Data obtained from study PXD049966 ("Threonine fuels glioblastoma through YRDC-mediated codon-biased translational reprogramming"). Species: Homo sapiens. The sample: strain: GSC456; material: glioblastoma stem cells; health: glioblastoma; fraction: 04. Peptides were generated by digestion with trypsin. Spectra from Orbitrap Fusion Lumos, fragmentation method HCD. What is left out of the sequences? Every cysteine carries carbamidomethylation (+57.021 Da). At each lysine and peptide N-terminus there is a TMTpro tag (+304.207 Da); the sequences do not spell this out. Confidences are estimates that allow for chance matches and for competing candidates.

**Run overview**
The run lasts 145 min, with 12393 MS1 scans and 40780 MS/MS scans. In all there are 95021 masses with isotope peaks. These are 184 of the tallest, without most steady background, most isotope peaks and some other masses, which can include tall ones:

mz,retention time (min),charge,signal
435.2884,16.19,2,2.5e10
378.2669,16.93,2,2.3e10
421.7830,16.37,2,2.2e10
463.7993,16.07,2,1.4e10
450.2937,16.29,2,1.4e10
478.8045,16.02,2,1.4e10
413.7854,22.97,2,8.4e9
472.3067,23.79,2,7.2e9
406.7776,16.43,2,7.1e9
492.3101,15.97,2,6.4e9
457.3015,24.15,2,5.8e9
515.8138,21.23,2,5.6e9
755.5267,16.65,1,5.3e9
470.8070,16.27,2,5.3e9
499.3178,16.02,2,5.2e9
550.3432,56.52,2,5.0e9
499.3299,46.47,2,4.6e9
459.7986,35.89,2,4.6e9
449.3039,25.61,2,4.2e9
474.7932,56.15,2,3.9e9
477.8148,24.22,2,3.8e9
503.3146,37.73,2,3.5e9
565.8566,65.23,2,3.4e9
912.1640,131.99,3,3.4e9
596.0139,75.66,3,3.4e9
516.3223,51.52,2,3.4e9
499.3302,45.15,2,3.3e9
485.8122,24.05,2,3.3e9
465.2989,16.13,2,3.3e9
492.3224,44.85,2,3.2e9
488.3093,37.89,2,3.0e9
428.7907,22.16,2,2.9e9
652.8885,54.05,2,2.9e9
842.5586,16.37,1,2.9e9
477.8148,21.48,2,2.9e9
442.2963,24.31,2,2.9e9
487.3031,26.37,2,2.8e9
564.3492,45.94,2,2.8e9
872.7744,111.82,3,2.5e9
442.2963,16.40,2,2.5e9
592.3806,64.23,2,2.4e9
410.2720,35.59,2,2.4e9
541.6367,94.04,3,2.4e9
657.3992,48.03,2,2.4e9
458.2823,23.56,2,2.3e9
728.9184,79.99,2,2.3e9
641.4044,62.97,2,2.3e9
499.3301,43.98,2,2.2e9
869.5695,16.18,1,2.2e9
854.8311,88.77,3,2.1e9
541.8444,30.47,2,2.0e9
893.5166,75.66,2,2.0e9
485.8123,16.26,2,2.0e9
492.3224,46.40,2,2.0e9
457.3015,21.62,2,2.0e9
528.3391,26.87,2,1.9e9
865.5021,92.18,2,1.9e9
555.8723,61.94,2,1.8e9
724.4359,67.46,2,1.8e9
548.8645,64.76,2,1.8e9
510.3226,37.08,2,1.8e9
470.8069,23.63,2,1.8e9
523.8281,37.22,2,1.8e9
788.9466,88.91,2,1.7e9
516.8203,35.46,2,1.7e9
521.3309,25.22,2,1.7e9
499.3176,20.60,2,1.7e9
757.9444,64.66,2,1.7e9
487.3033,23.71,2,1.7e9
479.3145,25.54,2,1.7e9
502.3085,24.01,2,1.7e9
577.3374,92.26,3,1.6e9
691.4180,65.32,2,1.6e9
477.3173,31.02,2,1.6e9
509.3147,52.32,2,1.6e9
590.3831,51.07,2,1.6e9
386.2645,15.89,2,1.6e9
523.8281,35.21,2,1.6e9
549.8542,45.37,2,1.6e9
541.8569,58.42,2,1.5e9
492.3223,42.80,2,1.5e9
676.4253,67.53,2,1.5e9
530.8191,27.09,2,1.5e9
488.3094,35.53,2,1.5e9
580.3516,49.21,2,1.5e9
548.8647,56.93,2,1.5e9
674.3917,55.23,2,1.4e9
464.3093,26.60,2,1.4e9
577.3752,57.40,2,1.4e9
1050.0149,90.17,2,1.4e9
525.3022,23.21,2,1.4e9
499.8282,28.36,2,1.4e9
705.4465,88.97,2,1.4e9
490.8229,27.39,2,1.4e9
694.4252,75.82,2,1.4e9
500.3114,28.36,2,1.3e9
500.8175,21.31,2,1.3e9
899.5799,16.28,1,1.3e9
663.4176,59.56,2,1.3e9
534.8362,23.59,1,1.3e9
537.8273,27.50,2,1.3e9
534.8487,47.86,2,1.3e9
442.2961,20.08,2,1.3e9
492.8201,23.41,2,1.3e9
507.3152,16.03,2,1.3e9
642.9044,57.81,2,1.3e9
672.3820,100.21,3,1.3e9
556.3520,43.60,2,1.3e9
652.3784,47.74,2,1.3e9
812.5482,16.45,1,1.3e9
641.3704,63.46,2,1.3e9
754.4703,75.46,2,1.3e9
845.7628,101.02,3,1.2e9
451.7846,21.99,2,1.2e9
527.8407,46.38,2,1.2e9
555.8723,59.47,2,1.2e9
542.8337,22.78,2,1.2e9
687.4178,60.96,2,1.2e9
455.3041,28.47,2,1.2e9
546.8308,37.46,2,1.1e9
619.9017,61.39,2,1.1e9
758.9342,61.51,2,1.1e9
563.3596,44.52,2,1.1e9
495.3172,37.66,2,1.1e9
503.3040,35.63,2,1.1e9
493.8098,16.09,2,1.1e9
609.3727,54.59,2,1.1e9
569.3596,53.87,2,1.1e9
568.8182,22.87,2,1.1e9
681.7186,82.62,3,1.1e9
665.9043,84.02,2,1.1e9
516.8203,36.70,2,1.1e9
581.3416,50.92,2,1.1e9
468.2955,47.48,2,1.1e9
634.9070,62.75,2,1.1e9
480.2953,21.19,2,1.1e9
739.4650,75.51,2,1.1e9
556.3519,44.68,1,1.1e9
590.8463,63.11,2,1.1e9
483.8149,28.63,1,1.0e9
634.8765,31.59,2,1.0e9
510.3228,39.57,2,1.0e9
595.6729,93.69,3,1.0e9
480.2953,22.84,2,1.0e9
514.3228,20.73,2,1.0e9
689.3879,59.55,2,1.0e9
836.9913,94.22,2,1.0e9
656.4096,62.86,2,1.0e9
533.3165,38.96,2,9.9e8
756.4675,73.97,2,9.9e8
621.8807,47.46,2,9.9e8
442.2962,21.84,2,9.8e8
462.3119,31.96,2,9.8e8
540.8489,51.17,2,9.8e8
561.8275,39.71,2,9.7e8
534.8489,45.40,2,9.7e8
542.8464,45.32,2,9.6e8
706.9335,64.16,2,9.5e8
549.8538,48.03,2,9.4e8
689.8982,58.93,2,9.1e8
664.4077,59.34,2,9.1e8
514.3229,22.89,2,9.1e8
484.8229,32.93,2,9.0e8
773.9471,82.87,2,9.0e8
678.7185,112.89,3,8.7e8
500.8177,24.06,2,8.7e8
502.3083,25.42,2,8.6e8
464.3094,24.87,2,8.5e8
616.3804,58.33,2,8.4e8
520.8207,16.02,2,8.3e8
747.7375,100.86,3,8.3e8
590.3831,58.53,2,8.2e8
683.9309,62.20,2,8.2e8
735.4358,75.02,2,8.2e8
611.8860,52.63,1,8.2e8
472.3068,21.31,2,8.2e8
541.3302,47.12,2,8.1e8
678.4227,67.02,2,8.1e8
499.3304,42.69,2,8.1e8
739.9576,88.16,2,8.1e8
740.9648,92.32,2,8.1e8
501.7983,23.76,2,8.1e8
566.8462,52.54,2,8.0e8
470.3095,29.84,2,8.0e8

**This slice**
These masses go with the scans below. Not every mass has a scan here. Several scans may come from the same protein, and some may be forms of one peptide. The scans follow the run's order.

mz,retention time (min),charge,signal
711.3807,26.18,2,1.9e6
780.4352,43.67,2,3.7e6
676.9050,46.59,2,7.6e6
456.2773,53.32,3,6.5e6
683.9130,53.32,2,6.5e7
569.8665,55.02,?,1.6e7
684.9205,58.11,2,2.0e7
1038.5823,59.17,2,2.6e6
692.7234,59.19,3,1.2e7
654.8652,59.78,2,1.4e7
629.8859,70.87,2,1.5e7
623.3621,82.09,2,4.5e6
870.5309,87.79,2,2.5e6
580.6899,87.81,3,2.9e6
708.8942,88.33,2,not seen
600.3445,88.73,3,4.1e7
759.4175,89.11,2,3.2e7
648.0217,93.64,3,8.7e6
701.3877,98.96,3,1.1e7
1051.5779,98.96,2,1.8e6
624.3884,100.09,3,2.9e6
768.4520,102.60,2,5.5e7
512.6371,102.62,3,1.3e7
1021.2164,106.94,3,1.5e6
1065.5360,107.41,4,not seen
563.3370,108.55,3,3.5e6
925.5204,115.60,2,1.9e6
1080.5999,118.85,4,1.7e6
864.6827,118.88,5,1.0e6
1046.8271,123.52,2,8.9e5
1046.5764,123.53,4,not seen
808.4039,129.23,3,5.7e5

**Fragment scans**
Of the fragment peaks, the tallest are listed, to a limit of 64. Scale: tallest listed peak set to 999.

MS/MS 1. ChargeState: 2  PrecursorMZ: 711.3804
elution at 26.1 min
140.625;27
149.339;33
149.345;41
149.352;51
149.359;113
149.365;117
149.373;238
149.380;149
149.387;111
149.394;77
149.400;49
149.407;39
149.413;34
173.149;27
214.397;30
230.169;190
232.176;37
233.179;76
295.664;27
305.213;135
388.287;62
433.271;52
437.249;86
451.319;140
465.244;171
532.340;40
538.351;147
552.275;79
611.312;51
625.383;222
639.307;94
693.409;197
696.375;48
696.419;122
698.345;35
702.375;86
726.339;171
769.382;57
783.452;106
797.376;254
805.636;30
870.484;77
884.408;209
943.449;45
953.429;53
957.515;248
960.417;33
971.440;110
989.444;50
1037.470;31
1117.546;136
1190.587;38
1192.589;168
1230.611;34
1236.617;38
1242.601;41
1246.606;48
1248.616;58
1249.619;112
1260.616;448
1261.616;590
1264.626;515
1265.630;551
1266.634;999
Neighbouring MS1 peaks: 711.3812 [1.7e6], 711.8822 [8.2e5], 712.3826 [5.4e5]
Peptide matches:
1. CSSSASSK 99%
Protein: Zinc finger and BTB domain-containing protein 1 (ZBTB1, Q9Y2K1)
Annotated peaks: cleaved tag at 305.213 | a_1+ at 437.249 | y_1+ at 451.319 | b_1+ at 465.244 | y_2+ at 538.351 | b_2+ at 552.275 | a_3+ at 611.312 | y_3+ at 625.383 | b_3+ at 639.307 | y_4+ at 696.419 | a_4+ at 698.345 | precursor-H2O++ at 702.375 | b_4+ at 726.339 | a_5+ at 769.382 | y_5+ at 783.452 | b_5+ at 797.376 | y_6+ at 870.484 | b_6+ at 884.408 | a_7+ at 943.449 | b_7-H2O+ at 953.429 | y_7+ at 957.515 | b_7+ at 971.440

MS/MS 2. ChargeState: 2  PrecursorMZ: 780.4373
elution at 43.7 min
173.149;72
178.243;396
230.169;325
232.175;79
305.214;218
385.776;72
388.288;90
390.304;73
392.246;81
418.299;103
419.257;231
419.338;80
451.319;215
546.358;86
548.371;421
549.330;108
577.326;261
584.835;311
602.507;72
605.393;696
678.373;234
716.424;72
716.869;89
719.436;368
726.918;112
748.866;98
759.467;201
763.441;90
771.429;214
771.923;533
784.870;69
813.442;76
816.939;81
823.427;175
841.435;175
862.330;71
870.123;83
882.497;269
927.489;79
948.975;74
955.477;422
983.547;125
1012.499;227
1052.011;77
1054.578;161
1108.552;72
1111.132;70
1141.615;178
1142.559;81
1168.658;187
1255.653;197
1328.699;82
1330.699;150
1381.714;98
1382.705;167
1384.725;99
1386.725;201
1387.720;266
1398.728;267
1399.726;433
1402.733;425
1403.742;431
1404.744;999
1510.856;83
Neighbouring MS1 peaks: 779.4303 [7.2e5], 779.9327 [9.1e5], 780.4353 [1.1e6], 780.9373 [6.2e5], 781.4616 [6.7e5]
Peptide matches:
1. NSATYNGPK 99%
Protein: Transcription initiation factor TFIID subunit 1 (TAF1, P21675) (or a close relative)
Annotated peaks: cleaved tag at 305.214 | b_1+ at 419.257 | y_1+ at 451.319 | y_2+ at 548.371 | a_3+ at 549.330 | b_3+ at 577.326 | y_3+ at 605.393 | b_4+ at 678.373 | y_4+ at 719.436 | precursor-H2O++ at 771.429 | precursor-NH3++ at 771.923 | a_5+ at 813.442 | b_5-H2O+ at 823.427 | b_5+ at 841.435 | y_5+ at 882.497 | a_6+ at 927.489 | b_6+ at 955.477 | y_6+ at 983.547 | b_7+ at 1012.499 | y_7+ at 1054.578 | y_8+ at 1141.615

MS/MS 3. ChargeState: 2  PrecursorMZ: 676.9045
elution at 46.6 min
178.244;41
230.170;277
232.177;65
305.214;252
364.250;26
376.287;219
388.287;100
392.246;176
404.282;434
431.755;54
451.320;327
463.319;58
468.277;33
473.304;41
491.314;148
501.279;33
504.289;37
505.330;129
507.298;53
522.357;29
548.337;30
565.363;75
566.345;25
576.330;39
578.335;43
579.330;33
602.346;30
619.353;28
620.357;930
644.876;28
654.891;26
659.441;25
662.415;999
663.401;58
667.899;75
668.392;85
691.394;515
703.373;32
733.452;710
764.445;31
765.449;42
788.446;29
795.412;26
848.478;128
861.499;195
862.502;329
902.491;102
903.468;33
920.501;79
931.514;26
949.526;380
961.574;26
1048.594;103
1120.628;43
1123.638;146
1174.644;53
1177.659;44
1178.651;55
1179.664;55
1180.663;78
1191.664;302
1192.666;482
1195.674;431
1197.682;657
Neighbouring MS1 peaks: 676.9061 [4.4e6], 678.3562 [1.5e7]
Peptide matches:
1. VTDAPNK 99%
Protein: C-Jun-amino-terminal kinase-interacting protein 4 (SPAG9, O60271)
Annotated peaks: cleaved tag at 305.214 | a_1+ at 376.287 | b_1+ at 404.282 | y_1+ at 451.320 | b_2+ at 505.330 | y_2-NH3+ at 548.337 | y_2+ at 565.363 | b_3-H2O+ at 602.346 | b_3+ at 620.357 | y_3+ at 662.415 | a_4+ at 663.401 | precursor-H2O++ at 667.899 | precursor-NH3++ at 668.392 | b_4+ at 691.394 | y_4+ at 733.452 | b_5+ at 788.446 | y_5+ at 848.478 | b_6+ at 902.491 | y_6-H2O+ at 931.514 | y_6+ at 949.526

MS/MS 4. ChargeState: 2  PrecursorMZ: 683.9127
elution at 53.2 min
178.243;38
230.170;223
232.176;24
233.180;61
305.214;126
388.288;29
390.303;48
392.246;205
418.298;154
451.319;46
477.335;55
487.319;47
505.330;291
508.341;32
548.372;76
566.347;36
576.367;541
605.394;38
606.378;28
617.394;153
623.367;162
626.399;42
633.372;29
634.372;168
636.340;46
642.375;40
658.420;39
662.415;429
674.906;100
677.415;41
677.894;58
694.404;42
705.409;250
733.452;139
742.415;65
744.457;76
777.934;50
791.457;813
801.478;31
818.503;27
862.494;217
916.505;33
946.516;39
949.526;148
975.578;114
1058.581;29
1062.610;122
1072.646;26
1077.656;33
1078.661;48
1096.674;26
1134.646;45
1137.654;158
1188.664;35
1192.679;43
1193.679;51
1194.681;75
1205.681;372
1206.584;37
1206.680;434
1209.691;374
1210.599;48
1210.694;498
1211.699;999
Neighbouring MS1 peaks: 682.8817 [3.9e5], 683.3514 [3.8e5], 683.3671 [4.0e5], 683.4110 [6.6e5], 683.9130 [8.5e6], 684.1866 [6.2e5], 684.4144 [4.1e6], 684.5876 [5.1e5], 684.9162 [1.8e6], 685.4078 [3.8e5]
Peptide matches:
1. LSEAPGGK 90%
Protein: Genetic suppressor element 1 (GSE1, Q14687)
Annotated peaks: cleaved tag at 305.214 | a_1+ at 390.303 | b_1+ at 418.298 | y_1+ at 451.319 | a_2+ at 477.335 | b_2-H2O+ at 487.319 | b_2+ at 505.330 | y_2+ at 508.341 | a_3+ at 606.378 | b_3+ at 634.372 | y_4+ at 662.415 | precursor-H2O++ at 674.906 | a_4+ at 677.415 | b_4+ at 705.409 | y_5+ at 733.452 | y_6+ at 862.494 | b_7+ at 916.505 | y_7+ at 949.526
Probably mixed in: SLAPAGKD (2+, m/z 683.91): y_2+ at 566.347 | b_3+ at 576.367 | y_3+ at 623.367 | y_4+ at 694.404 | b_5+ at 744.457 | y_5+ at 791.457 | b_6+ at 801.478 | y_7+ at 975.578

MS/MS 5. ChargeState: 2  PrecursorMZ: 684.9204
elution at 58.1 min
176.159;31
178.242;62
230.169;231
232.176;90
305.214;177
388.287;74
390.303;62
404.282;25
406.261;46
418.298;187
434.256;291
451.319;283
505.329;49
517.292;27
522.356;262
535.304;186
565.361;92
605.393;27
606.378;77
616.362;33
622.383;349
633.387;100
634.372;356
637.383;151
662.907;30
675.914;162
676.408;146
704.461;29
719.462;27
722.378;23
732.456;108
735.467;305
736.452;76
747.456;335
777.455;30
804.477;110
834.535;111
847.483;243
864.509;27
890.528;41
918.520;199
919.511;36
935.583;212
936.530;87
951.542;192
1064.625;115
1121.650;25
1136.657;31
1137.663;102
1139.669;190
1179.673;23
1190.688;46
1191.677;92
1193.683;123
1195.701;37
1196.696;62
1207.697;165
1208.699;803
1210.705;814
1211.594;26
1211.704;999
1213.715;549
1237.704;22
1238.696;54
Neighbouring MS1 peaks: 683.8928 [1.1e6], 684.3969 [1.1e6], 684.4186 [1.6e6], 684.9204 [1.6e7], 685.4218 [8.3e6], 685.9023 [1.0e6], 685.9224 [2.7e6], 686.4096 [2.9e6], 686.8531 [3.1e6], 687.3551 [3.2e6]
Peptide matches:
1. ISQVDAK 90%
2. LSQVDAK 5%
Mass alone cannot separate the I and L versions.
Protein: Rho guanine nucleotide exchange factor 18 (ARHGEF18, Q6ZSZ5) (or a close relative)
Annotated peaks, assuming the first: cleaved tag at 305.214 | a_1+ at 390.303 | b_1+ at 418.298 | y_1+ at 451.319 | b_2+ at 505.329 | y_2+ at 522.356 | a_3+ at 605.393 | b_3-NH3+ at 616.362 | b_3+ at 633.387 | y_3+ at 637.383 | precursor-H2O++ at 675.914 | precursor-NH3++ at 676.408 | a_4+ at 704.461 | b_4+ at 732.456 | y_4+ at 736.452 | b_5+ at 847.483 | y_5+ at 864.509 | a_6+ at 890.528 | b_6+ at 918.520 | y_6+ at 951.542

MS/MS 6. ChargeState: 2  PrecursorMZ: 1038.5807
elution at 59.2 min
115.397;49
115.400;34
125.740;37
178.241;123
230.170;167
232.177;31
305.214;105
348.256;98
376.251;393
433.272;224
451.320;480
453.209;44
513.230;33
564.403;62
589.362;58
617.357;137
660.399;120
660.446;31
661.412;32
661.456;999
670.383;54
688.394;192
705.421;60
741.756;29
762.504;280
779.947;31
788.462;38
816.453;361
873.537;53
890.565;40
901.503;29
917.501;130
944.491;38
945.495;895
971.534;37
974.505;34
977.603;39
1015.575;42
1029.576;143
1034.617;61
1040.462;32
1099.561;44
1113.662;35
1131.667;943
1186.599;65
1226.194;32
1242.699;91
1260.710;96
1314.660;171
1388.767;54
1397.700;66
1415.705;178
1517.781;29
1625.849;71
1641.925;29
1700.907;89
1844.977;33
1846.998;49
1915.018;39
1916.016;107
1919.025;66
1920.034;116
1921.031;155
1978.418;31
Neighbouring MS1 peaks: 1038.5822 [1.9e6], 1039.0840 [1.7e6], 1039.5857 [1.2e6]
Peptide matches:
1. AGPSAQEPGSQTPLK 99%
Protein: C-Jun-amino-terminal kinase-interacting protein 4 (SPAG9, O60271)
Annotated peaks: cleaved tag at 305.214 | a_1+ at 348.256 | b_1+ at 376.251 | b_2+ at 433.272 | y_1+ at 451.320 | internal PSAQE at 513.230 | y_2+ at 564.403 | a_4+ at 589.362 | b_4+ at 617.357 | a_5+ at 660.399 | y_3+ at 661.456 | b_5-H2O+ at 670.383 | b_5+ at 688.394 | y_4+ at 762.504 | a_6+ at 788.462 | b_6+ at 816.453 | y_5-NH3+ at 873.537 | y_5+ at 890.565 | a_7+ at 917.501 | b_7+ at 945.495 | y_6+ at 977.603 | precursor-H2O++ at 1029.576 | y_7+ at 1034.617 | b_9+ at 1099.561 | y_8-H2O+ at 1113.662 | y_8+ at 1131.667 | b_10+ at 1186.599 | y_9-H2O+ at 1242.699 | y_9+ at 1260.710 | b_11+ at 1314.660 | y_10+ at 1388.767 | b_12-H2O+ at 1397.700 | b_12+ at 1415.705 | b_14+ at 1625.849 | y_14+ at 1700.907

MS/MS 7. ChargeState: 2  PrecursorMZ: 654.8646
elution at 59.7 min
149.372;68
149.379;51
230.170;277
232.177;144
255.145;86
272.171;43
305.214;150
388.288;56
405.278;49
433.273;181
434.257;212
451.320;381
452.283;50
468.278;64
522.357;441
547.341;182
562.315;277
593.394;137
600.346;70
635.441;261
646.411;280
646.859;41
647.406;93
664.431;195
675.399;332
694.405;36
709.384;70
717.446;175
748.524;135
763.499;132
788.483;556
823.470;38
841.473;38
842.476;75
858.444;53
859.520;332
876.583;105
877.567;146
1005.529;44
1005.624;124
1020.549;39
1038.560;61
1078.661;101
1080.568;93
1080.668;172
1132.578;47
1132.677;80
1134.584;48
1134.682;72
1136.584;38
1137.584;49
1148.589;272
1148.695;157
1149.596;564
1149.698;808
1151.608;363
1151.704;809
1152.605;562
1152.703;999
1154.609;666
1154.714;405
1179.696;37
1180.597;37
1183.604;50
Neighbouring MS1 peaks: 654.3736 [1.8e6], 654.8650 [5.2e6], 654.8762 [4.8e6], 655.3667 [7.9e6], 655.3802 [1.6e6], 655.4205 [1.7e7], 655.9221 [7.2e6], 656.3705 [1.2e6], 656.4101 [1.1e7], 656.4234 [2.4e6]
Peptide matches:
1. FQELSQPR 90%
Protein: C-Jun-amino-terminal kinase-interacting protein 4 (SPAG9, O60271)
Annotated peaks: y_2-NH3+ at 255.145 | y_2+ at 272.171 | cleaved tag at 305.214 | b_1+ at 452.283 | y_5+ at 600.346 | b_3+ at 709.384 | b_6-NH3+ at 1020.549

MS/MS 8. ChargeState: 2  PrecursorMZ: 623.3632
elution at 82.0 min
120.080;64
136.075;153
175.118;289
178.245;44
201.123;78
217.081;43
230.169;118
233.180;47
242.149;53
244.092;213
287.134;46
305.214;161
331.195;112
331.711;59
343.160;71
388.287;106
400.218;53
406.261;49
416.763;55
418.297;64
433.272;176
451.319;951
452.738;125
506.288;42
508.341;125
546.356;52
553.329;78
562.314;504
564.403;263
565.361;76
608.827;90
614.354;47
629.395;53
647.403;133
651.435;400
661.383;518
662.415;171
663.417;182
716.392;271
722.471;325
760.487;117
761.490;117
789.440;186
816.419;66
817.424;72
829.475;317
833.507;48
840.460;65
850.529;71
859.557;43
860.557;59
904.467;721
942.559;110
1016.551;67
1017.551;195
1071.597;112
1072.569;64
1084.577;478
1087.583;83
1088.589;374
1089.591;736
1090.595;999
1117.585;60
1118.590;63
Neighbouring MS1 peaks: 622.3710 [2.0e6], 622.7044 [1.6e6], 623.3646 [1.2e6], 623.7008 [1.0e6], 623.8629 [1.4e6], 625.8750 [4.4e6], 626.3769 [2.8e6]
Peptide matches:
1. TFYIIER 90%
Protein: Trafficking protein particle complex subunit 5 (TRAPPC5, Q8IUR0)
Annotated peaks: imm F at 120.080 | imm Y at 136.075 | y_1+ at 175.118 | y_2-NH3+ at 287.134 | cleaved tag at 305.214 | y_3-NH3+ at 400.218 | b_1+ at 406.261 | b_2+ at 553.329 | precursor-H2O++ at 614.354 | b_3+ at 716.392 | b_4+ at 829.475 | y_6+ at 840.460 | b_5+ at 942.559 | b_6+ at 1071.597
Probably mixed in: QEVQDLQASLK (3+, m/z 623.03): y_1+ at 451.319 | b_2+ at 562.314 | y_2+ at 564.403 | y_3+ at 651.435 | b_3+ at 661.383 | y_4+ at 722.471 | b_4+ at 789.440 | y_5+ at 850.529 | b_5+ at 904.467 | b_6+ at 1017.551

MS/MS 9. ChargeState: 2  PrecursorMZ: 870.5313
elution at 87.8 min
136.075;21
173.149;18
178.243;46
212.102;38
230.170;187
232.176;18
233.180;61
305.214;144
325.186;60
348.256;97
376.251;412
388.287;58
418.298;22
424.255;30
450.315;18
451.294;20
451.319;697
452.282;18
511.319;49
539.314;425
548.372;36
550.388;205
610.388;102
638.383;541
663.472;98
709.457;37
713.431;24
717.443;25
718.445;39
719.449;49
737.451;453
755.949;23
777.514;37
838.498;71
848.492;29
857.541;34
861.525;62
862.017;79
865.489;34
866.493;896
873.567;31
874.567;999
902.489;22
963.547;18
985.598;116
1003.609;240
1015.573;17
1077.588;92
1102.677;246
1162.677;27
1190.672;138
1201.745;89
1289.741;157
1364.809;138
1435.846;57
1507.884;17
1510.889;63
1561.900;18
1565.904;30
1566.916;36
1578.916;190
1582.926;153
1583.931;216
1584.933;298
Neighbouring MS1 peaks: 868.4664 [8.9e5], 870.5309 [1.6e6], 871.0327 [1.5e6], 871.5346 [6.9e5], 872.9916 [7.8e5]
Peptide matches:
1. AYVVEPNLVK 99%
Protein: GPI-N-acetylgalactosamine transferase PGAP4 (PGAP4, Q9BRR3)
Annotated peaks: imm Y at 136.075 | internal PN at 212.102 | cleaved tag at 305.214 | internal PNL at 325.186 | a_1+ at 348.256 | b_1+ at 376.251 | internal PNLV at 424.255 | y_1+ at 451.319 | a_2+ at 511.319 | b_2+ at 539.314 | y_2+ at 550.388 | a_3+ at 610.388 | b_3+ at 638.383 | y_3+ at 663.472 | a_4+ at 709.457 | b_4+ at 737.451 | y_4+ at 777.514 | a_5+ at 838.498 | y_5-NH3+ at 857.541 | precursor-H2O++ at 861.525 | precursor-NH3++ at 862.017 | b_5+ at 866.493 | y_5+ at 874.567 | b_6+ at 963.547 | y_6-H2O+ at 985.598 | y_6+ at 1003.609 | b_7+ at 1077.588 | y_7+ at 1102.677 | a_8+ at 1162.677 | b_8+ at 1190.672 | y_8+ at 1201.745 | b_9+ at 1289.741 | y_9+ at 1364.809

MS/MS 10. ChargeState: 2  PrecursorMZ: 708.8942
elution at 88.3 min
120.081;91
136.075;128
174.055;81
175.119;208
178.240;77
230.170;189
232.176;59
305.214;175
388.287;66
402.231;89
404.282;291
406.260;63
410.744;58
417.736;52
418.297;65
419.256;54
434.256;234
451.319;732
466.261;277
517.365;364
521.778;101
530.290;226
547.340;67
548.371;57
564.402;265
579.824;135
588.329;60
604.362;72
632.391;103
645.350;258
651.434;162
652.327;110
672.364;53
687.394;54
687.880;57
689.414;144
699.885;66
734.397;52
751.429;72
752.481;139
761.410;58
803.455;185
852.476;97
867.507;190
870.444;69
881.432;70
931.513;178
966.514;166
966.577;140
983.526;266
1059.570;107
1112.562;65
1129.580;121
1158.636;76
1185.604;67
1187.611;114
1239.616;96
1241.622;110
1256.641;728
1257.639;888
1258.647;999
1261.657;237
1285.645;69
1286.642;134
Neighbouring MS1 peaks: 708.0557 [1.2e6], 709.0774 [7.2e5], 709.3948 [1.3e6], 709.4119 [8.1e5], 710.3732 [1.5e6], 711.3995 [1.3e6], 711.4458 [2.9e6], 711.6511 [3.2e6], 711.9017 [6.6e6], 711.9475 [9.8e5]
Peptide matches:
1. ELGFTNYIR 99%
Protein: Protein disulfide-isomerase A5 (PDIA5, Q14554)
Annotated peaks: imm F at 120.081 | imm Y at 136.075 | y_1+ at 175.119 | cleaved tag at 305.214 | a_1+ at 406.260 | b_1+ at 434.256 | b_2+ at 547.340 | b_3+ at 604.362 | precursor-H2O++ at 699.885 | b_4+ at 751.429 | b_5+ at 852.476 | y_7+ at 870.444 | b_6+ at 966.514 | y_8+ at 983.526 | b_7-NH3+ at 1112.562 | b_7+ at 1129.580

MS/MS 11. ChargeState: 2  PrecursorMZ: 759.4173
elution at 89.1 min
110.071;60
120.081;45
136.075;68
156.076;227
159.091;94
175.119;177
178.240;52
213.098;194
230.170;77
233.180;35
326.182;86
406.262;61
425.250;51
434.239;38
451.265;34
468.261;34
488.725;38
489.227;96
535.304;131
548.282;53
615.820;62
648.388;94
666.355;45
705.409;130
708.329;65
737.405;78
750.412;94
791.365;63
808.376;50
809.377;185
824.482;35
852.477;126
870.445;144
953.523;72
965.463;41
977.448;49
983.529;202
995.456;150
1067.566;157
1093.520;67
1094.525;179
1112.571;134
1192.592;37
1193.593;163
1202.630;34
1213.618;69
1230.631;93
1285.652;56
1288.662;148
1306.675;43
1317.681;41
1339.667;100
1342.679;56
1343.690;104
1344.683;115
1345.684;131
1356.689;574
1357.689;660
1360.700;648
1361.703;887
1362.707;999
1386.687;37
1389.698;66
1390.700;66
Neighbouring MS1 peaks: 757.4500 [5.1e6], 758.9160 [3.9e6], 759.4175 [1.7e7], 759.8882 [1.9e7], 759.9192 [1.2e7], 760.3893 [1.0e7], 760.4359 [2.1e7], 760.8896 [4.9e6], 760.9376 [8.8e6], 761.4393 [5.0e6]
Relative to scan 10, this peptide measures about 101.05 Da heavier. Shared peaks include scan 10's y_1+, y_7+ and y_8+. Shifted by that mass: scan 10's b_1+ to 535.304 (b_2+ here), b_2+ to 648.388 (b_3+ here), b_3+ to 705.409 (b_4+ here), b_4+ to 852.477 (b_5+ here), b_5+ to 953.523 (b_6+ here).
Peptide matches:
1. TELGFTNYIR 99%
Protein: Protein disulfide-isomerase A5 (PDIA5, Q14554)
Annotated peaks: imm F at 120.081 | imm Y at 136.075 | y_1+ at 175.119 | b_1+ at 406.262 | y_3-NH3+ at 434.239 | y_3+ at 451.265 | b_2+ at 535.304 | y_4-NH3+ at 548.282 | b_3+ at 648.388 | y_5+ at 666.355 | b_4+ at 705.409 | precursor-H2O++ at 750.412 | a_5+ at 824.482 | b_5+ at 852.477 | y_7+ at 870.445 | b_6+ at 953.523 | y_8+ at 983.529 | b_7+ at 1067.566 | y_9+ at 1112.571 | a_8+ at 1202.630 | b_8+ at 1230.631

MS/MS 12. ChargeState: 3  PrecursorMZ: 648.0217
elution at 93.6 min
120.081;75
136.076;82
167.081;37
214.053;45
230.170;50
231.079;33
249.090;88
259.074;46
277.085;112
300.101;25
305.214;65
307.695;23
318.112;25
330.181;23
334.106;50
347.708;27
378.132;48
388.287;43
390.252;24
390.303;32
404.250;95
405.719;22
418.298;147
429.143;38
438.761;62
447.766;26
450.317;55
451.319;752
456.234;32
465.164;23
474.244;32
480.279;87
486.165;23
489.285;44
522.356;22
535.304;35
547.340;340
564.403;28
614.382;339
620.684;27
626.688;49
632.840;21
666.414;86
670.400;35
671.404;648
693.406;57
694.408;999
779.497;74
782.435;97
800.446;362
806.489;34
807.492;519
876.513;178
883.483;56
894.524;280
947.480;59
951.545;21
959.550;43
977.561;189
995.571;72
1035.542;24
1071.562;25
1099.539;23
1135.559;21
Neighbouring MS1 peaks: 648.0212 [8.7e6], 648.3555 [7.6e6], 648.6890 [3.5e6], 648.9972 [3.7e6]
Peptide matches:
1. IEFISTM[Oxidation]EGYK 99%
Protein: Gamma-glutamyl hydrolase (GGH, Q92820)
Annotated peaks: imm F at 120.081 | imm Y at 136.076 | internal TM[Oxidation]-H2O at 231.079 | internal TM[Oxidation] at 249.090 | internal M[Oxidation]E-H2O at 259.074 | internal M[Oxidation]E at 277.085 | cleaved tag at 305.214 | y_2++ at 307.695 | internal M[Oxidation]EG at 334.106 | internal TM[Oxidation]E at 378.132 | a_1+ at 390.303 | b_1+ at 418.298 | y_1+ at 451.319 | internal STM[Oxidation]E at 465.164 | y_5++ at 474.244 | b_2+ at 547.340 | y_2+ at 614.382 | precursor-CH4SO+++ at 626.688 | a_3+ at 666.414 | y_3+ at 671.404 | b_3+ at 694.408 | a_4+ at 779.497 | y_4-H2O+ at 782.435 | y_4+ at 800.446 | b_4+ at 807.492 | b_5-H2O+ at 876.513 | y_5-CH4SO+ at 883.483 | b_5+ at 894.524 | y_5+ at 947.480 | b_6-H2O+ at 977.561 | b_6+ at 995.571 | y_7-CH4SO+ at 1071.562 | y_7+ at 1135.559

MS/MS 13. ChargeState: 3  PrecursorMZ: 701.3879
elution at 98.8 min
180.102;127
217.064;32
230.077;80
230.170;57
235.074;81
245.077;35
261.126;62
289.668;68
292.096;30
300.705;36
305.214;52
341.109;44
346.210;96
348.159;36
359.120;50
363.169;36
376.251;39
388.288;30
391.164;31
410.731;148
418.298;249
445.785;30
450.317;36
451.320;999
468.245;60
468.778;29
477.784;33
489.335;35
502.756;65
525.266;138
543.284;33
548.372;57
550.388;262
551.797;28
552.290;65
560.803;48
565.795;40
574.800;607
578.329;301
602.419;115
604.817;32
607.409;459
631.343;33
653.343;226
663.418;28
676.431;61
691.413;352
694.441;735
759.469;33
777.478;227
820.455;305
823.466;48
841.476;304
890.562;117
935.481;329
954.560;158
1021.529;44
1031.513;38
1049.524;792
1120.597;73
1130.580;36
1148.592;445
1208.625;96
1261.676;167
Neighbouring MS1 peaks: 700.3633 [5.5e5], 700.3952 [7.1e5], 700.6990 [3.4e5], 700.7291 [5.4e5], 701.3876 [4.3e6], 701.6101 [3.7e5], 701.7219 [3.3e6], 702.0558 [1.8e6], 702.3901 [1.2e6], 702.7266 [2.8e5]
Peptide matches:
1. ICLEDNVLM[Oxidation]SGVK 99%
Protein: Protein FAM3C (FAM3C, Q92520)
Annotated peaks: internal M[Oxidation]S-H2O at 217.064 | internal DN at 230.077 | internal M[Oxidation]S at 235.074 | internal ED at 245.077 | internal LM[Oxidation] at 261.126 | internal M[Oxidation]SG at 292.096 | cleaved tag at 305.214 | internal EDN-H2O at 341.109 | internal LM[Oxidation]S at 348.159 | internal EDN at 359.120 | internal M[Oxidation]SGV at 391.164 | b_1+ at 418.298 | y_6-CH4SO++ at 445.785 | y_1+ at 451.320 | y_6-H2O++ at 468.778 | y_6++ at 477.784 | y_2+ at 550.388 | b_2+ at 578.329 | y_3+ at 607.409 | a_3+ at 663.418 | y_4-H2O+ at 676.431 | b_3+ at 691.413 | y_4+ at 694.441 | y_5-CH4SO+ at 777.478 | b_4+ at 820.455 | y_5-H2O+ at 823.466 | y_5+ at 841.476 | y_6-CH4SO+ at 890.562 | b_5+ at 935.481 | y_6+ at 954.560 | a_6+ at 1021.529 | b_6-H2O+ at 1031.513 | b_6+ at 1049.524 | a_7+ at 1120.597 | b_7-H2O+ at 1130.580 | b_7+ at 1148.592 | b_8+ at 1261.676

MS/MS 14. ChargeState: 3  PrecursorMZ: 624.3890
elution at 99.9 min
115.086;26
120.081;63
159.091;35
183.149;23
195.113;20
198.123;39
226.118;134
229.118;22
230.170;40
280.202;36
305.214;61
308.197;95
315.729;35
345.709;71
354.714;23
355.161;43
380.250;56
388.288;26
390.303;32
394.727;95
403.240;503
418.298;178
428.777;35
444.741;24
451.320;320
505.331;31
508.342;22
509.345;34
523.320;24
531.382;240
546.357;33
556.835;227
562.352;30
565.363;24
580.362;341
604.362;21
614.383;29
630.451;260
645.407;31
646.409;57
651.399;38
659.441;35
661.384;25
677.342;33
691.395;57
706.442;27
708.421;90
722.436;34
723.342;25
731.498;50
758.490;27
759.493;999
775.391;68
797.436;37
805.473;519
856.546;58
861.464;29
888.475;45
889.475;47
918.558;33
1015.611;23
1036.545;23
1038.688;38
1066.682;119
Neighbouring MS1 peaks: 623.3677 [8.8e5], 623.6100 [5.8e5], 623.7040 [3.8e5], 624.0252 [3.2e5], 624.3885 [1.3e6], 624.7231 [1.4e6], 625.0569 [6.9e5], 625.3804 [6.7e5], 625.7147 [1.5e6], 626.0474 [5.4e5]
Peptide matches:
1. LIVEPPLPQEK 99%
Protein: Genetic suppressor element 1 (GSE1, Q14687)
Annotated peaks: internal PP at 195.113 | internal PQ-CO at 198.123 | internal PQ at 226.118 | internal VE at 229.118 | cleaved tag at 305.214 | internal PPL at 308.197 | y_3-H2O++ at 345.709 | y_3++ at 354.714 | internal PQE at 355.161 | a_1+ at 390.303 | y_4-NH3++ at 394.727 | y_4++ at 403.240 | b_1+ at 418.298 | y_1+ at 451.320 | b_2+ at 531.382 | y_7++ at 556.835 | y_2-H2O+ at 562.352 | y_2+ at 580.362 | b_3+ at 630.451 | y_3-NH3+ at 691.395 | y_3+ at 708.421 | a_4+ at 731.498 | b_4+ at 759.493 | y_4+ at 805.473 | b_5+ at 856.546 | y_5+ at 918.558 | y_6+ at 1015.611 | a_7+ at 1038.688 | b_7+ at 1066.682

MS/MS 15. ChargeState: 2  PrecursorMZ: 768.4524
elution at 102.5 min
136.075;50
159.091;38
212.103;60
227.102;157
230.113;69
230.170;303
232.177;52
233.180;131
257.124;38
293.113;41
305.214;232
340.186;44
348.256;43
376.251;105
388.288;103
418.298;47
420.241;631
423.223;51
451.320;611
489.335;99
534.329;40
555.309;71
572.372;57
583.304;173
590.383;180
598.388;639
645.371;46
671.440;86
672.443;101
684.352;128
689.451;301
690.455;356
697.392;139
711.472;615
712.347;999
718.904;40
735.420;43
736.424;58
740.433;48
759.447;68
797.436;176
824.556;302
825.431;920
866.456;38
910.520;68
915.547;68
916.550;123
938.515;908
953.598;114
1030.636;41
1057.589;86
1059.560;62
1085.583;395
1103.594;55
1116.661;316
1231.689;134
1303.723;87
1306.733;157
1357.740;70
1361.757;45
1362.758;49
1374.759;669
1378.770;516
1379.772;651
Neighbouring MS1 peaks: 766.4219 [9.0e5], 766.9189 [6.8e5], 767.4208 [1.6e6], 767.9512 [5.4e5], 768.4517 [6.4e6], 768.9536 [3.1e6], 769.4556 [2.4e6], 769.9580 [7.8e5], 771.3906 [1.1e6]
Peptide matches:
1. DYEILFK 99%
Protein: Gamma-glutamyl hydrolase (GGH, Q92820)
Annotated peaks: imm Y at 136.075 | internal YE at 293.113 | cleaved tag at 305.214 | b_1+ at 420.241 | y_1+ at 451.320 | a_2+ at 555.309 | b_2+ at 583.304 | y_2+ at 598.388 | a_3+ at 684.352 | y_3+ at 711.472 | b_3+ at 712.347 | precursor-H2O++ at 759.447 | a_4+ at 797.436 | y_4+ at 824.556 | b_4+ at 825.431 | a_5+ at 910.520 | b_5+ at 938.515 | y_5+ at 953.598 | a_6+ at 1057.589 | b_6+ at 1085.583 | y_6+ at 1116.661

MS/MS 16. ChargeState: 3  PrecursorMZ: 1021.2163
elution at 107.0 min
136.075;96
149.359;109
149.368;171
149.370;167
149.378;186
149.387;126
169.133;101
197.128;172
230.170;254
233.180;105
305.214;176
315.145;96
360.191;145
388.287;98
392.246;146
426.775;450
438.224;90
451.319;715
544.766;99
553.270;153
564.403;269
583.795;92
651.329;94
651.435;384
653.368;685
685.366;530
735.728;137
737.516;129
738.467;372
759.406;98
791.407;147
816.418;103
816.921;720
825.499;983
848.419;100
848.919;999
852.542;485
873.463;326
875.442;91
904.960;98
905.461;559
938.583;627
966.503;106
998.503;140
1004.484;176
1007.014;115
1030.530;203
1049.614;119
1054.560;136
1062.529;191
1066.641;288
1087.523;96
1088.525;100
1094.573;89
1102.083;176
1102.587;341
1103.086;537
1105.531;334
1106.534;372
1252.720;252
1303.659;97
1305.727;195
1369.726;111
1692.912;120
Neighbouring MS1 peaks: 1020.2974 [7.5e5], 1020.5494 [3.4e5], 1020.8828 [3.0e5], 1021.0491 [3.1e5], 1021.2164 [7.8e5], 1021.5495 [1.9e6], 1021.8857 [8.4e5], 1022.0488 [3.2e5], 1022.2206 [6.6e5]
Peptide matches:
1. KDPTGM[Oxidation]DPDDIWQLSSSLK 99%
Protein: Signal peptidase complex subunit 2 (SPCS2, Q15005)
Annotated peaks: cleaved tag at 305.214 | internal WQ at 315.145 | b_2++ at 426.775 | y_1+ at 451.319 | y_2+ at 564.403 | y_3+ at 651.435 | b_7++ at 685.366 | b_1+ at 737.516 | y_4+ at 738.467 | b_9++ at 791.407 | y_5+ at 825.499 | b_10++ at 848.919 | b_2+ at 852.542 | b_11++ at 905.461 | y_6+ at 938.583 | b_12++ at 998.503 | y_7-NH3+ at 1049.614 | b_13++ at 1062.529 | y_7+ at 1066.641 | y_8+ at 1252.720 | b_7-CH4SO+ at 1305.727 | b_7+ at 1369.726 | y_12+ at 1692.912

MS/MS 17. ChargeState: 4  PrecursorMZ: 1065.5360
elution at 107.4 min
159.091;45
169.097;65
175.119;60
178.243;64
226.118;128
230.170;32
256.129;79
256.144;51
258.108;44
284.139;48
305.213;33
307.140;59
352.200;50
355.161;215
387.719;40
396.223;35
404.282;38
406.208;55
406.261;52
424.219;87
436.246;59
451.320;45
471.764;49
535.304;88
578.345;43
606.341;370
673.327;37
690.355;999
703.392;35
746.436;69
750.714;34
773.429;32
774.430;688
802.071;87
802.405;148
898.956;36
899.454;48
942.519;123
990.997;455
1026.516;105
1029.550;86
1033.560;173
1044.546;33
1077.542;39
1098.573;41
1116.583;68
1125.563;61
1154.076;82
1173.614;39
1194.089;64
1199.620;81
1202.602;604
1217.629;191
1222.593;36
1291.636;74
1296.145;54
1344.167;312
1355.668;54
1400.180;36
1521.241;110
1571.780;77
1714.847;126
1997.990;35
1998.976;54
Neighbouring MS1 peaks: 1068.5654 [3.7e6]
Peptide matches: no peptide assigned

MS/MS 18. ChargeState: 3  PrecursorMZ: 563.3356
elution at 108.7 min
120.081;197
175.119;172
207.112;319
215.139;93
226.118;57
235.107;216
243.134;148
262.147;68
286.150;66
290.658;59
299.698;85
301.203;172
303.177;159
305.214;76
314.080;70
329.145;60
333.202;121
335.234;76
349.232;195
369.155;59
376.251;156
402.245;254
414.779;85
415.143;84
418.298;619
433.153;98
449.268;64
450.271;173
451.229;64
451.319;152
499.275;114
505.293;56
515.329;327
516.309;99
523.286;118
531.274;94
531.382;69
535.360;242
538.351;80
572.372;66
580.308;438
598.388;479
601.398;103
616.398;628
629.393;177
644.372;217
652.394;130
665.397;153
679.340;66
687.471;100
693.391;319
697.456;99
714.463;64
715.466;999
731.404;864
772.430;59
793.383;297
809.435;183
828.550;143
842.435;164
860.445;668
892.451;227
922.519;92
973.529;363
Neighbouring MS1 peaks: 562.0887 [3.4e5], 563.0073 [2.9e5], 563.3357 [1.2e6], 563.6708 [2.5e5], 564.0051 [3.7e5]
Peptide matches:
1. LPTVLESELVQR 99%
Protein: Rho guanine nucleotide exchange factor 18 (ARHGEF18, Q6ZSZ5)
Annotated peaks: y_1+ at 175.119 | internal LE-CO at 215.139 | internal LE at 243.134 | y_2-NH3+ at 286.150 | y_2+ at 303.177 | cleaved tag at 305.214 | y_3+ at 402.245 | b_1+ at 418.298 | y_4+ at 515.329 | b_3-H2O+ at 598.388 | b_3+ at 616.398 | y_5+ at 644.372 | a_4+ at 687.471 | b_4-H2O+ at 697.456 | b_4+ at 715.466 | y_6+ at 731.404 | b_5+ at 828.550 | y_7-H2O+ at 842.435 | y_7+ at 860.445 | y_8+ at 973.529

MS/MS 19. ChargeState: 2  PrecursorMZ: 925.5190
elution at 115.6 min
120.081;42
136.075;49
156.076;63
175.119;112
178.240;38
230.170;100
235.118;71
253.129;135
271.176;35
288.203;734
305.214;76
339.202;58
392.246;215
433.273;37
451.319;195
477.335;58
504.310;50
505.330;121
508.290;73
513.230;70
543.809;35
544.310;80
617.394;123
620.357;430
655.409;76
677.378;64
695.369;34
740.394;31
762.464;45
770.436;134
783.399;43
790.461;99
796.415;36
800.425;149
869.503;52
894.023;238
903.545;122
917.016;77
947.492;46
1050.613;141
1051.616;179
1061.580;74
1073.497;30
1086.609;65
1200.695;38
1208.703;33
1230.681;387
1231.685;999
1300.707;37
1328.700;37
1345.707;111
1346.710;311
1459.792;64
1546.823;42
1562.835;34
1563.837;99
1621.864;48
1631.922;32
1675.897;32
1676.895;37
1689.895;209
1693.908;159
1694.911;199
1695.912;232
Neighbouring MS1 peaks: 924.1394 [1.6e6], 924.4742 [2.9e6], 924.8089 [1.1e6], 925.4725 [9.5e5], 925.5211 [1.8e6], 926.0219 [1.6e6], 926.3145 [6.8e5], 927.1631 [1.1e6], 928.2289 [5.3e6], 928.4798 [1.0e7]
Peptide matches:
1. SIN[Deamidated]GILFPGGSVDLR 99%
Protein: Gamma-glutamyl hydrolase (GGH, Q92820)
Annotated peaks: imm F at 120.081 | y_1+ at 175.119 | y_2-NH3+ at 271.176 | y_2+ at 288.203 | cleaved tag at 305.214 | b_1+ at 392.246 | a_2+ at 477.335 | b_2+ at 505.330 | internal PGGSVD at 513.230 | b_3+ at 620.357 | b_4+ at 677.378 | a_5+ at 762.464 | y_8-NH3+ at 783.399 | b_5+ at 790.461 | y_8+ at 800.425 | b_6+ at 903.545 | y_9+ at 947.492 | b_7+ at 1050.613 | b_7+ M+1 at 1051.616 | y_12+ at 1230.681 | y_13+ at 1345.707 | b_13+ at 1562.835

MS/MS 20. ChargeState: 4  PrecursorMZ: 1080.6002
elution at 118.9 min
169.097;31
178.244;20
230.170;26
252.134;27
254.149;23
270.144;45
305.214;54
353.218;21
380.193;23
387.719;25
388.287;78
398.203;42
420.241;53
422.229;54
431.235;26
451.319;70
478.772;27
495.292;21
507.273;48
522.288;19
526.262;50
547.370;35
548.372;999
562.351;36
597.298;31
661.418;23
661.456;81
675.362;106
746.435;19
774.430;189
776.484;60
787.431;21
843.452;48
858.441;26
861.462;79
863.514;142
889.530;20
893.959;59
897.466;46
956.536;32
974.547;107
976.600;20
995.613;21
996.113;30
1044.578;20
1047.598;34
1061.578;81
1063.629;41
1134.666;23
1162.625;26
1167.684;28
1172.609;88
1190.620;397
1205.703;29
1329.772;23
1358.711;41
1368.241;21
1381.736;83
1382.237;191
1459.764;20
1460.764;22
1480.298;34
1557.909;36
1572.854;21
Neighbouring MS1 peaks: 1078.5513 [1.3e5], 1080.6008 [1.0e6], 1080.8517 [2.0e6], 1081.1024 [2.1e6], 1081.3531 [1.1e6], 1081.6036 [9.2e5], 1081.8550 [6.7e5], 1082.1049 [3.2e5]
Peptide matches:
1. DSPAVSLSEPATQQASLDVEKPVGVAASLSDIPK 99%
Protein: Genetic suppressor element 1 (GSE1, Q14687)
Annotated peaks: internal PA at 169.097 | internal PAT-H2O at 252.134 | internal PVG at 254.149 | internal PAT at 270.144 | cleaved tag at 305.214 | internal PVGV at 353.218 | internal PATQ at 398.203 | b_1+ at 420.241 | y_1+ at 451.319 | internal PVGVAA at 495.292 | b_2+ at 507.273 | internal PATQQ at 526.262 | y_2+ at 548.372 | internal EK at 562.351 | internal PATQQA at 597.298 | internal VEK at 661.418 | y_3+ at 661.456 | b_4+ at 675.362 | a_5+ at 746.435 | b_5+ at 774.430 | y_4+ at 776.484 | b_6-H2O+ at 843.452 | b_6+ at 861.462 | y_5+ at 863.514 | b_7-H2O+ at 956.536 | b_7+ at 974.547 | y_6+ at 976.600 | y_14++ at 995.613 | y_14++ M+1 at 996.113 | b_8+ at 1061.578 | y_7+ at 1063.629 | y_8+ at 1134.666 | a_9+ at 1162.625 | b_9-H2O+ at 1172.609 | b_9+ at 1190.620 | y_9+ at 1205.703 | b_11+ at 1358.711 | b_21++ at 1381.736 | b_21++ M+1 at 1382.237 | b_12+ at 1459.764 | b_12+ M+1 at 1460.764 | y_13+ at 1557.909

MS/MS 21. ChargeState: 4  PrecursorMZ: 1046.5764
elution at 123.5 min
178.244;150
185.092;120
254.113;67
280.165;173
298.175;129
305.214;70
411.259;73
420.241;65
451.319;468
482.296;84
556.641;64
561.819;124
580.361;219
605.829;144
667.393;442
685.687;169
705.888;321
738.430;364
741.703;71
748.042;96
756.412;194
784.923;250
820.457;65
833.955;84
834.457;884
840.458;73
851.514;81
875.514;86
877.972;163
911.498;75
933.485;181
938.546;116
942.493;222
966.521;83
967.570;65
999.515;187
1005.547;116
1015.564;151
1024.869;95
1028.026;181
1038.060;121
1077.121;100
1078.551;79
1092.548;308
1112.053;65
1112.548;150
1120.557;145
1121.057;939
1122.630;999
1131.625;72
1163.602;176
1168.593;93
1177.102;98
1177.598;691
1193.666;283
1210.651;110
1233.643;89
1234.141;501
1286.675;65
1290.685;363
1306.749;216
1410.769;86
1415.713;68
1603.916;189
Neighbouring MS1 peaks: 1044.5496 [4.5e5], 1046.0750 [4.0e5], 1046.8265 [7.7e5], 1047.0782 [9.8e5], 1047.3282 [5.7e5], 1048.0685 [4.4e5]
Peptide matches:
1. DKDQDSITGVSENGEGIILPSIIAPSSLASEK 99%
Protein: Transcription initiation factor TFIID subunit 1 (TAF1, P21675)
Annotated peaks: internal PS at 185.092 | internal LPS-H2O at 280.165 | internal LPS at 298.175 | cleaved tag at 305.214 | internal ILPS at 411.259 | b_1+ at 420.241 | y_1+ at 451.319 | internal PSIIA at 482.296 | y_8++ at 561.819 | y_2+ at 580.361 | b_5++ at 605.829 | y_3+ at 667.393 | b_7++ at 705.888 | y_4+ at 738.430 | b_8++ at 756.412 | b_9++ at 784.923 | b_10++ at 834.457 | y_5+ at 851.514 | b_11++ at 877.972 | b_12-H2O++ at 933.485 | y_6+ at 938.546 | b_12++ at 942.493 | b_3+ at 967.570 | b_13++ at 999.515 | b_14++ at 1028.026 | b_15++ at 1092.548 | b_16-H2O++ at 1112.053 | b_16-NH3++ at 1112.548 | b_16++ at 1121.057 | y_8+ at 1122.630 | b_17-H2O++ at 1168.593 | b_17++ at 1177.598 | y_9+ at 1193.666 | b_5+ at 1210.651 | b_18++ at 1234.141 | b_19++ at 1290.685 | y_10+ at 1306.749 | b_7+ at 1410.769 | y_13+ at 1603.916

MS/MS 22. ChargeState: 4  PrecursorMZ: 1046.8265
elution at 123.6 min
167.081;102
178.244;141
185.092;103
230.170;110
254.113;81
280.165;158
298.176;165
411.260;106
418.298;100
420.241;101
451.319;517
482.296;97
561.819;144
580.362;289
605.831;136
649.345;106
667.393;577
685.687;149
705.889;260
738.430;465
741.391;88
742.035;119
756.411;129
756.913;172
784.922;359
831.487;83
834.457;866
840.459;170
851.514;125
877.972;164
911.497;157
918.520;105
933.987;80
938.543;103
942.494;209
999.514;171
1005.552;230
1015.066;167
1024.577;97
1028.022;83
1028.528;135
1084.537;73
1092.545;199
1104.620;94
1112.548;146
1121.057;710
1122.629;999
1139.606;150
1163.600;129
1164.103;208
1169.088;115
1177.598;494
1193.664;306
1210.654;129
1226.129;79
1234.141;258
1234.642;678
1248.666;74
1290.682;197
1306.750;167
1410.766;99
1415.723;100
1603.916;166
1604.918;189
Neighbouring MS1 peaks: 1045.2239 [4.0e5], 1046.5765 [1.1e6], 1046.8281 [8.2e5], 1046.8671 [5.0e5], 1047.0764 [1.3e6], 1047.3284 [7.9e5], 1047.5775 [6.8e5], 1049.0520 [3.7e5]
Peptide matches:
1. DKDQDSITGVSENGEGIILPSIIAPSSLASEK isolated at M+1 99%
Protein: Transcription initiation factor TFIID subunit 1 (TAF1, P21675)
Annotated peaks: internal PS-H2O at 167.081 | internal PS at 185.092 | internal LPS-H2O at 280.165 | internal LPS at 298.176 | internal ILPS at 411.260 | b_1+ at 420.241 | y_1+ at 451.319 | internal PSIIA at 482.296 | y_8++ at 561.819 | y_2+ at 580.362 | b_5++ at 605.831 | b_6++ at 649.345 | y_3+ at 667.393 | b_7++ at 705.889 | y_4+ at 738.430 | b_8++ at 756.411 | b_8++ M+1 at 756.913 | b_9++ at 784.922 | b_10++ at 834.457 | y_5+ at 851.514 | b_11++ at 877.972 | b_12-NH3++ at 933.987 | y_6+ at 938.543 | b_12++ at 942.494 | b_13++ at 999.514 | b_14++ at 1028.022 | b_14++ M+1 at 1028.528 | b_15++ at 1092.545 | y_8-H2O+ at 1104.620 | b_16-NH3++ at 1112.548 | b_16++ at 1121.057 | y_8+ at 1122.629 | b_17-NH3++ at 1169.088 | b_17++ at 1177.598 | y_9+ at 1193.664 | b_5+ at 1210.654 | b_18++ at 1234.141 | b_18++ M+1 at 1234.642 | b_19++ at 1290.682 | y_10+ at 1306.750 | b_7+ at 1410.766 | y_13+ at 1603.916 | y_13+ M+1 at 1604.918

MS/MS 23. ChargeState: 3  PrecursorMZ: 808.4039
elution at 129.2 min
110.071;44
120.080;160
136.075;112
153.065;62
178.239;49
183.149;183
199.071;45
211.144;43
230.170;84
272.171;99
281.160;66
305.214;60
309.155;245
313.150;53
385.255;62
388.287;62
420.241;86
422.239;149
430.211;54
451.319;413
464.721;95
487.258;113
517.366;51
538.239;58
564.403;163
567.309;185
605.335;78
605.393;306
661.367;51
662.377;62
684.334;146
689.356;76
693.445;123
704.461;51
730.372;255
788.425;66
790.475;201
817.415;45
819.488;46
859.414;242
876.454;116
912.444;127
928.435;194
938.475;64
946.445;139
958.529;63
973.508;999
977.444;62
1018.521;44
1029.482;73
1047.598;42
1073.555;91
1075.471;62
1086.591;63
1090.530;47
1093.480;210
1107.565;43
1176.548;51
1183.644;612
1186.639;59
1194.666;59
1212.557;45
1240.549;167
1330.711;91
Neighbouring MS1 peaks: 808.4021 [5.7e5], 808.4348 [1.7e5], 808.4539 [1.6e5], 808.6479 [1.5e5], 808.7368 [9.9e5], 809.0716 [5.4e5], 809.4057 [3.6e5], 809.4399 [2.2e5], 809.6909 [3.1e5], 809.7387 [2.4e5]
Peptide matches:
1. DFYESM[Oxidation]FPIPSQFELPR 99%
Protein: N-acetylglucosamine-1-phosphotransferase subunits alpha/beta (GNPTAB, Q3T906)
Annotated peaks: imm F at 120.080 | imm Y at 136.075 | internal PI-CO at 183.149 | internal PI at 211.144 | y_2+ at 272.171 | cleaved tag at 305.214 | internal PSQ at 313.150 | y_3+ at 385.255 | b_1+ at 420.241 | y_8++ at 487.258 | b_2+ at 567.309 | y_5+ at 661.367 | b_3+ at 730.372 | b_4+ at 859.414 | y_7+ at 876.454 | b_5-H2O+ at 928.435 | b_5+ at 946.445 | y_8+ at 973.508 | b_6-CH4SO+ at 1029.482 | b_6-H2O+ at 1075.471 | y_9+ at 1086.591 | b_6+ at 1093.480 | b_7-CH4SO+ at 1176.548 | y_10+ at 1183.644 | a_7+ at 1212.557 | b_7+ at 1240.549 | y_11+ at 1330.711

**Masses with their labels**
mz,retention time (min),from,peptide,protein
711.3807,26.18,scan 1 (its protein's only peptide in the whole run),CSSSASSK,ZBTB1 (rests on one peptide)
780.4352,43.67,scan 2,NSATYNGPK,TAF1 (or a close relative)
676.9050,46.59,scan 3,VTDAPNK,SPAG9
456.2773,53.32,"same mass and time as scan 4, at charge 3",LSEAPGGK,GSE1
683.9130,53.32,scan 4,LSEAPGGK,GSE1
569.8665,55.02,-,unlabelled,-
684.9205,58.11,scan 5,ISQVDAK,ARHGEF18 (or a close relative)
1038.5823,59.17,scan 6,AGPSAQEPGSQTPLK,SPAG9
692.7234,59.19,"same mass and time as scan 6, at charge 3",AGPSAQEPGSQTPLK,SPAG9
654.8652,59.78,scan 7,FQELSQPR,SPAG9
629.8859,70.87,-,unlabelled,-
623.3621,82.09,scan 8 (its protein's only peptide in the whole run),TFYIIER,TRAPPC5 (rests on one peptide)
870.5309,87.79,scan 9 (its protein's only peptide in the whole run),AYVVEPNLVK,PGAP4 (rests on one peptide)
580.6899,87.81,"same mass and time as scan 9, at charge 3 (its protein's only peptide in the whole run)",AYVVEPNLVK,PGAP4 (rests on one peptide)
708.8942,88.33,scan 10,ELGFTNYIR,PDIA5
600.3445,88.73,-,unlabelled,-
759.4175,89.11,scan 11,TELGFTNYIR,PDIA5
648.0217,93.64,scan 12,IEFISTM[Oxidation]EGYK,GGH
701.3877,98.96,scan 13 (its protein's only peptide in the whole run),ICLEDNVLM[Oxidation]SGVK,FAM3C (rests on one peptide)
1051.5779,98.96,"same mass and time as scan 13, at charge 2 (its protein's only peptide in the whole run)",ICLEDNVLM[Oxidation]SGVK,FAM3C (rests on one peptide)
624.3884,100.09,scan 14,LIVEPPLPQEK,GSE1
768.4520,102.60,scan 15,DYEILFK,GGH
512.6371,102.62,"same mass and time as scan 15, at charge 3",DYEILFK,GGH
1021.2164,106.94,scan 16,KDPTGM[Oxidation]DPDDIWQLSSSLK,SPCS2
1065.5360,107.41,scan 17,unlabelled,-
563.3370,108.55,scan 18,LPTVLESELVQR,ARHGEF18
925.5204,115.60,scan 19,SIN[Deamidated]GILFPGGSVDLR,GGH
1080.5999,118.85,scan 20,DSPAVSLSEPATQQASLDVEKPVGVAASLSDIPK,GSE1
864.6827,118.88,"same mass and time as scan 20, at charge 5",DSPAVSLSEPATQQASLDVEKPVGVAASLSDIPK,GSE1
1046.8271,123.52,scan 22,DKDQDSITGVSENGEGIILPSIIAPSSLASEK isolated at M+1,TAF1
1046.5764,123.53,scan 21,DKDQDSITGVSENGEGIILPSIIAPSSLASEK,TAF1
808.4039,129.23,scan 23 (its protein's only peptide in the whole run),DFYESM[Oxidation]FPIPSQFELPR,GNPTAB (rests on one peptide)

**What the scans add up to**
- Scans 2, 21 and 22: 2 peptides of Transcription initiation factor TFIID subunit 1 (TAF1, P21675). These scans cover residues 169-200 and 1476-1484 of its 1893 residues. 1 of the peptides could also come from a close relative.
- Scans 3, 6 and 7: 3 peptides of C-Jun-amino-terminal kinase-interacting protein 4 (SPAG9, O60271). These scans cover residues 234-241, 304-310 and 1253-1267 of its 1321 residues.
- Scans 4, 14 and 20: 3 peptides of Genetic suppressor element 1 (GSE1, Q14687). These scans cover residues 156-166, 912-945 and 976-983 of its 1217 residues.
- Scans 5 and 18: 2 peptides of Rho guanine nucleotide exchange factor 18 (ARHGEF18, Q6ZSZ5). These scans cover residues 638-644 and 980-991 of its 1361 residues. 1 of the peptides could also come from a close relative.
- Scans 10 and 11: 2 peptides of Protein disulfide-isomerase A5 (PDIA5, Q14554). These scans cover residues 493-502 of its 519 residues.
- Scans 12, 15 and 19: 3 peptides of Gamma-glutamyl hydrolase (GGH, Q92820). These scans cover residues 82-103 and 225-235 of its 318 residues.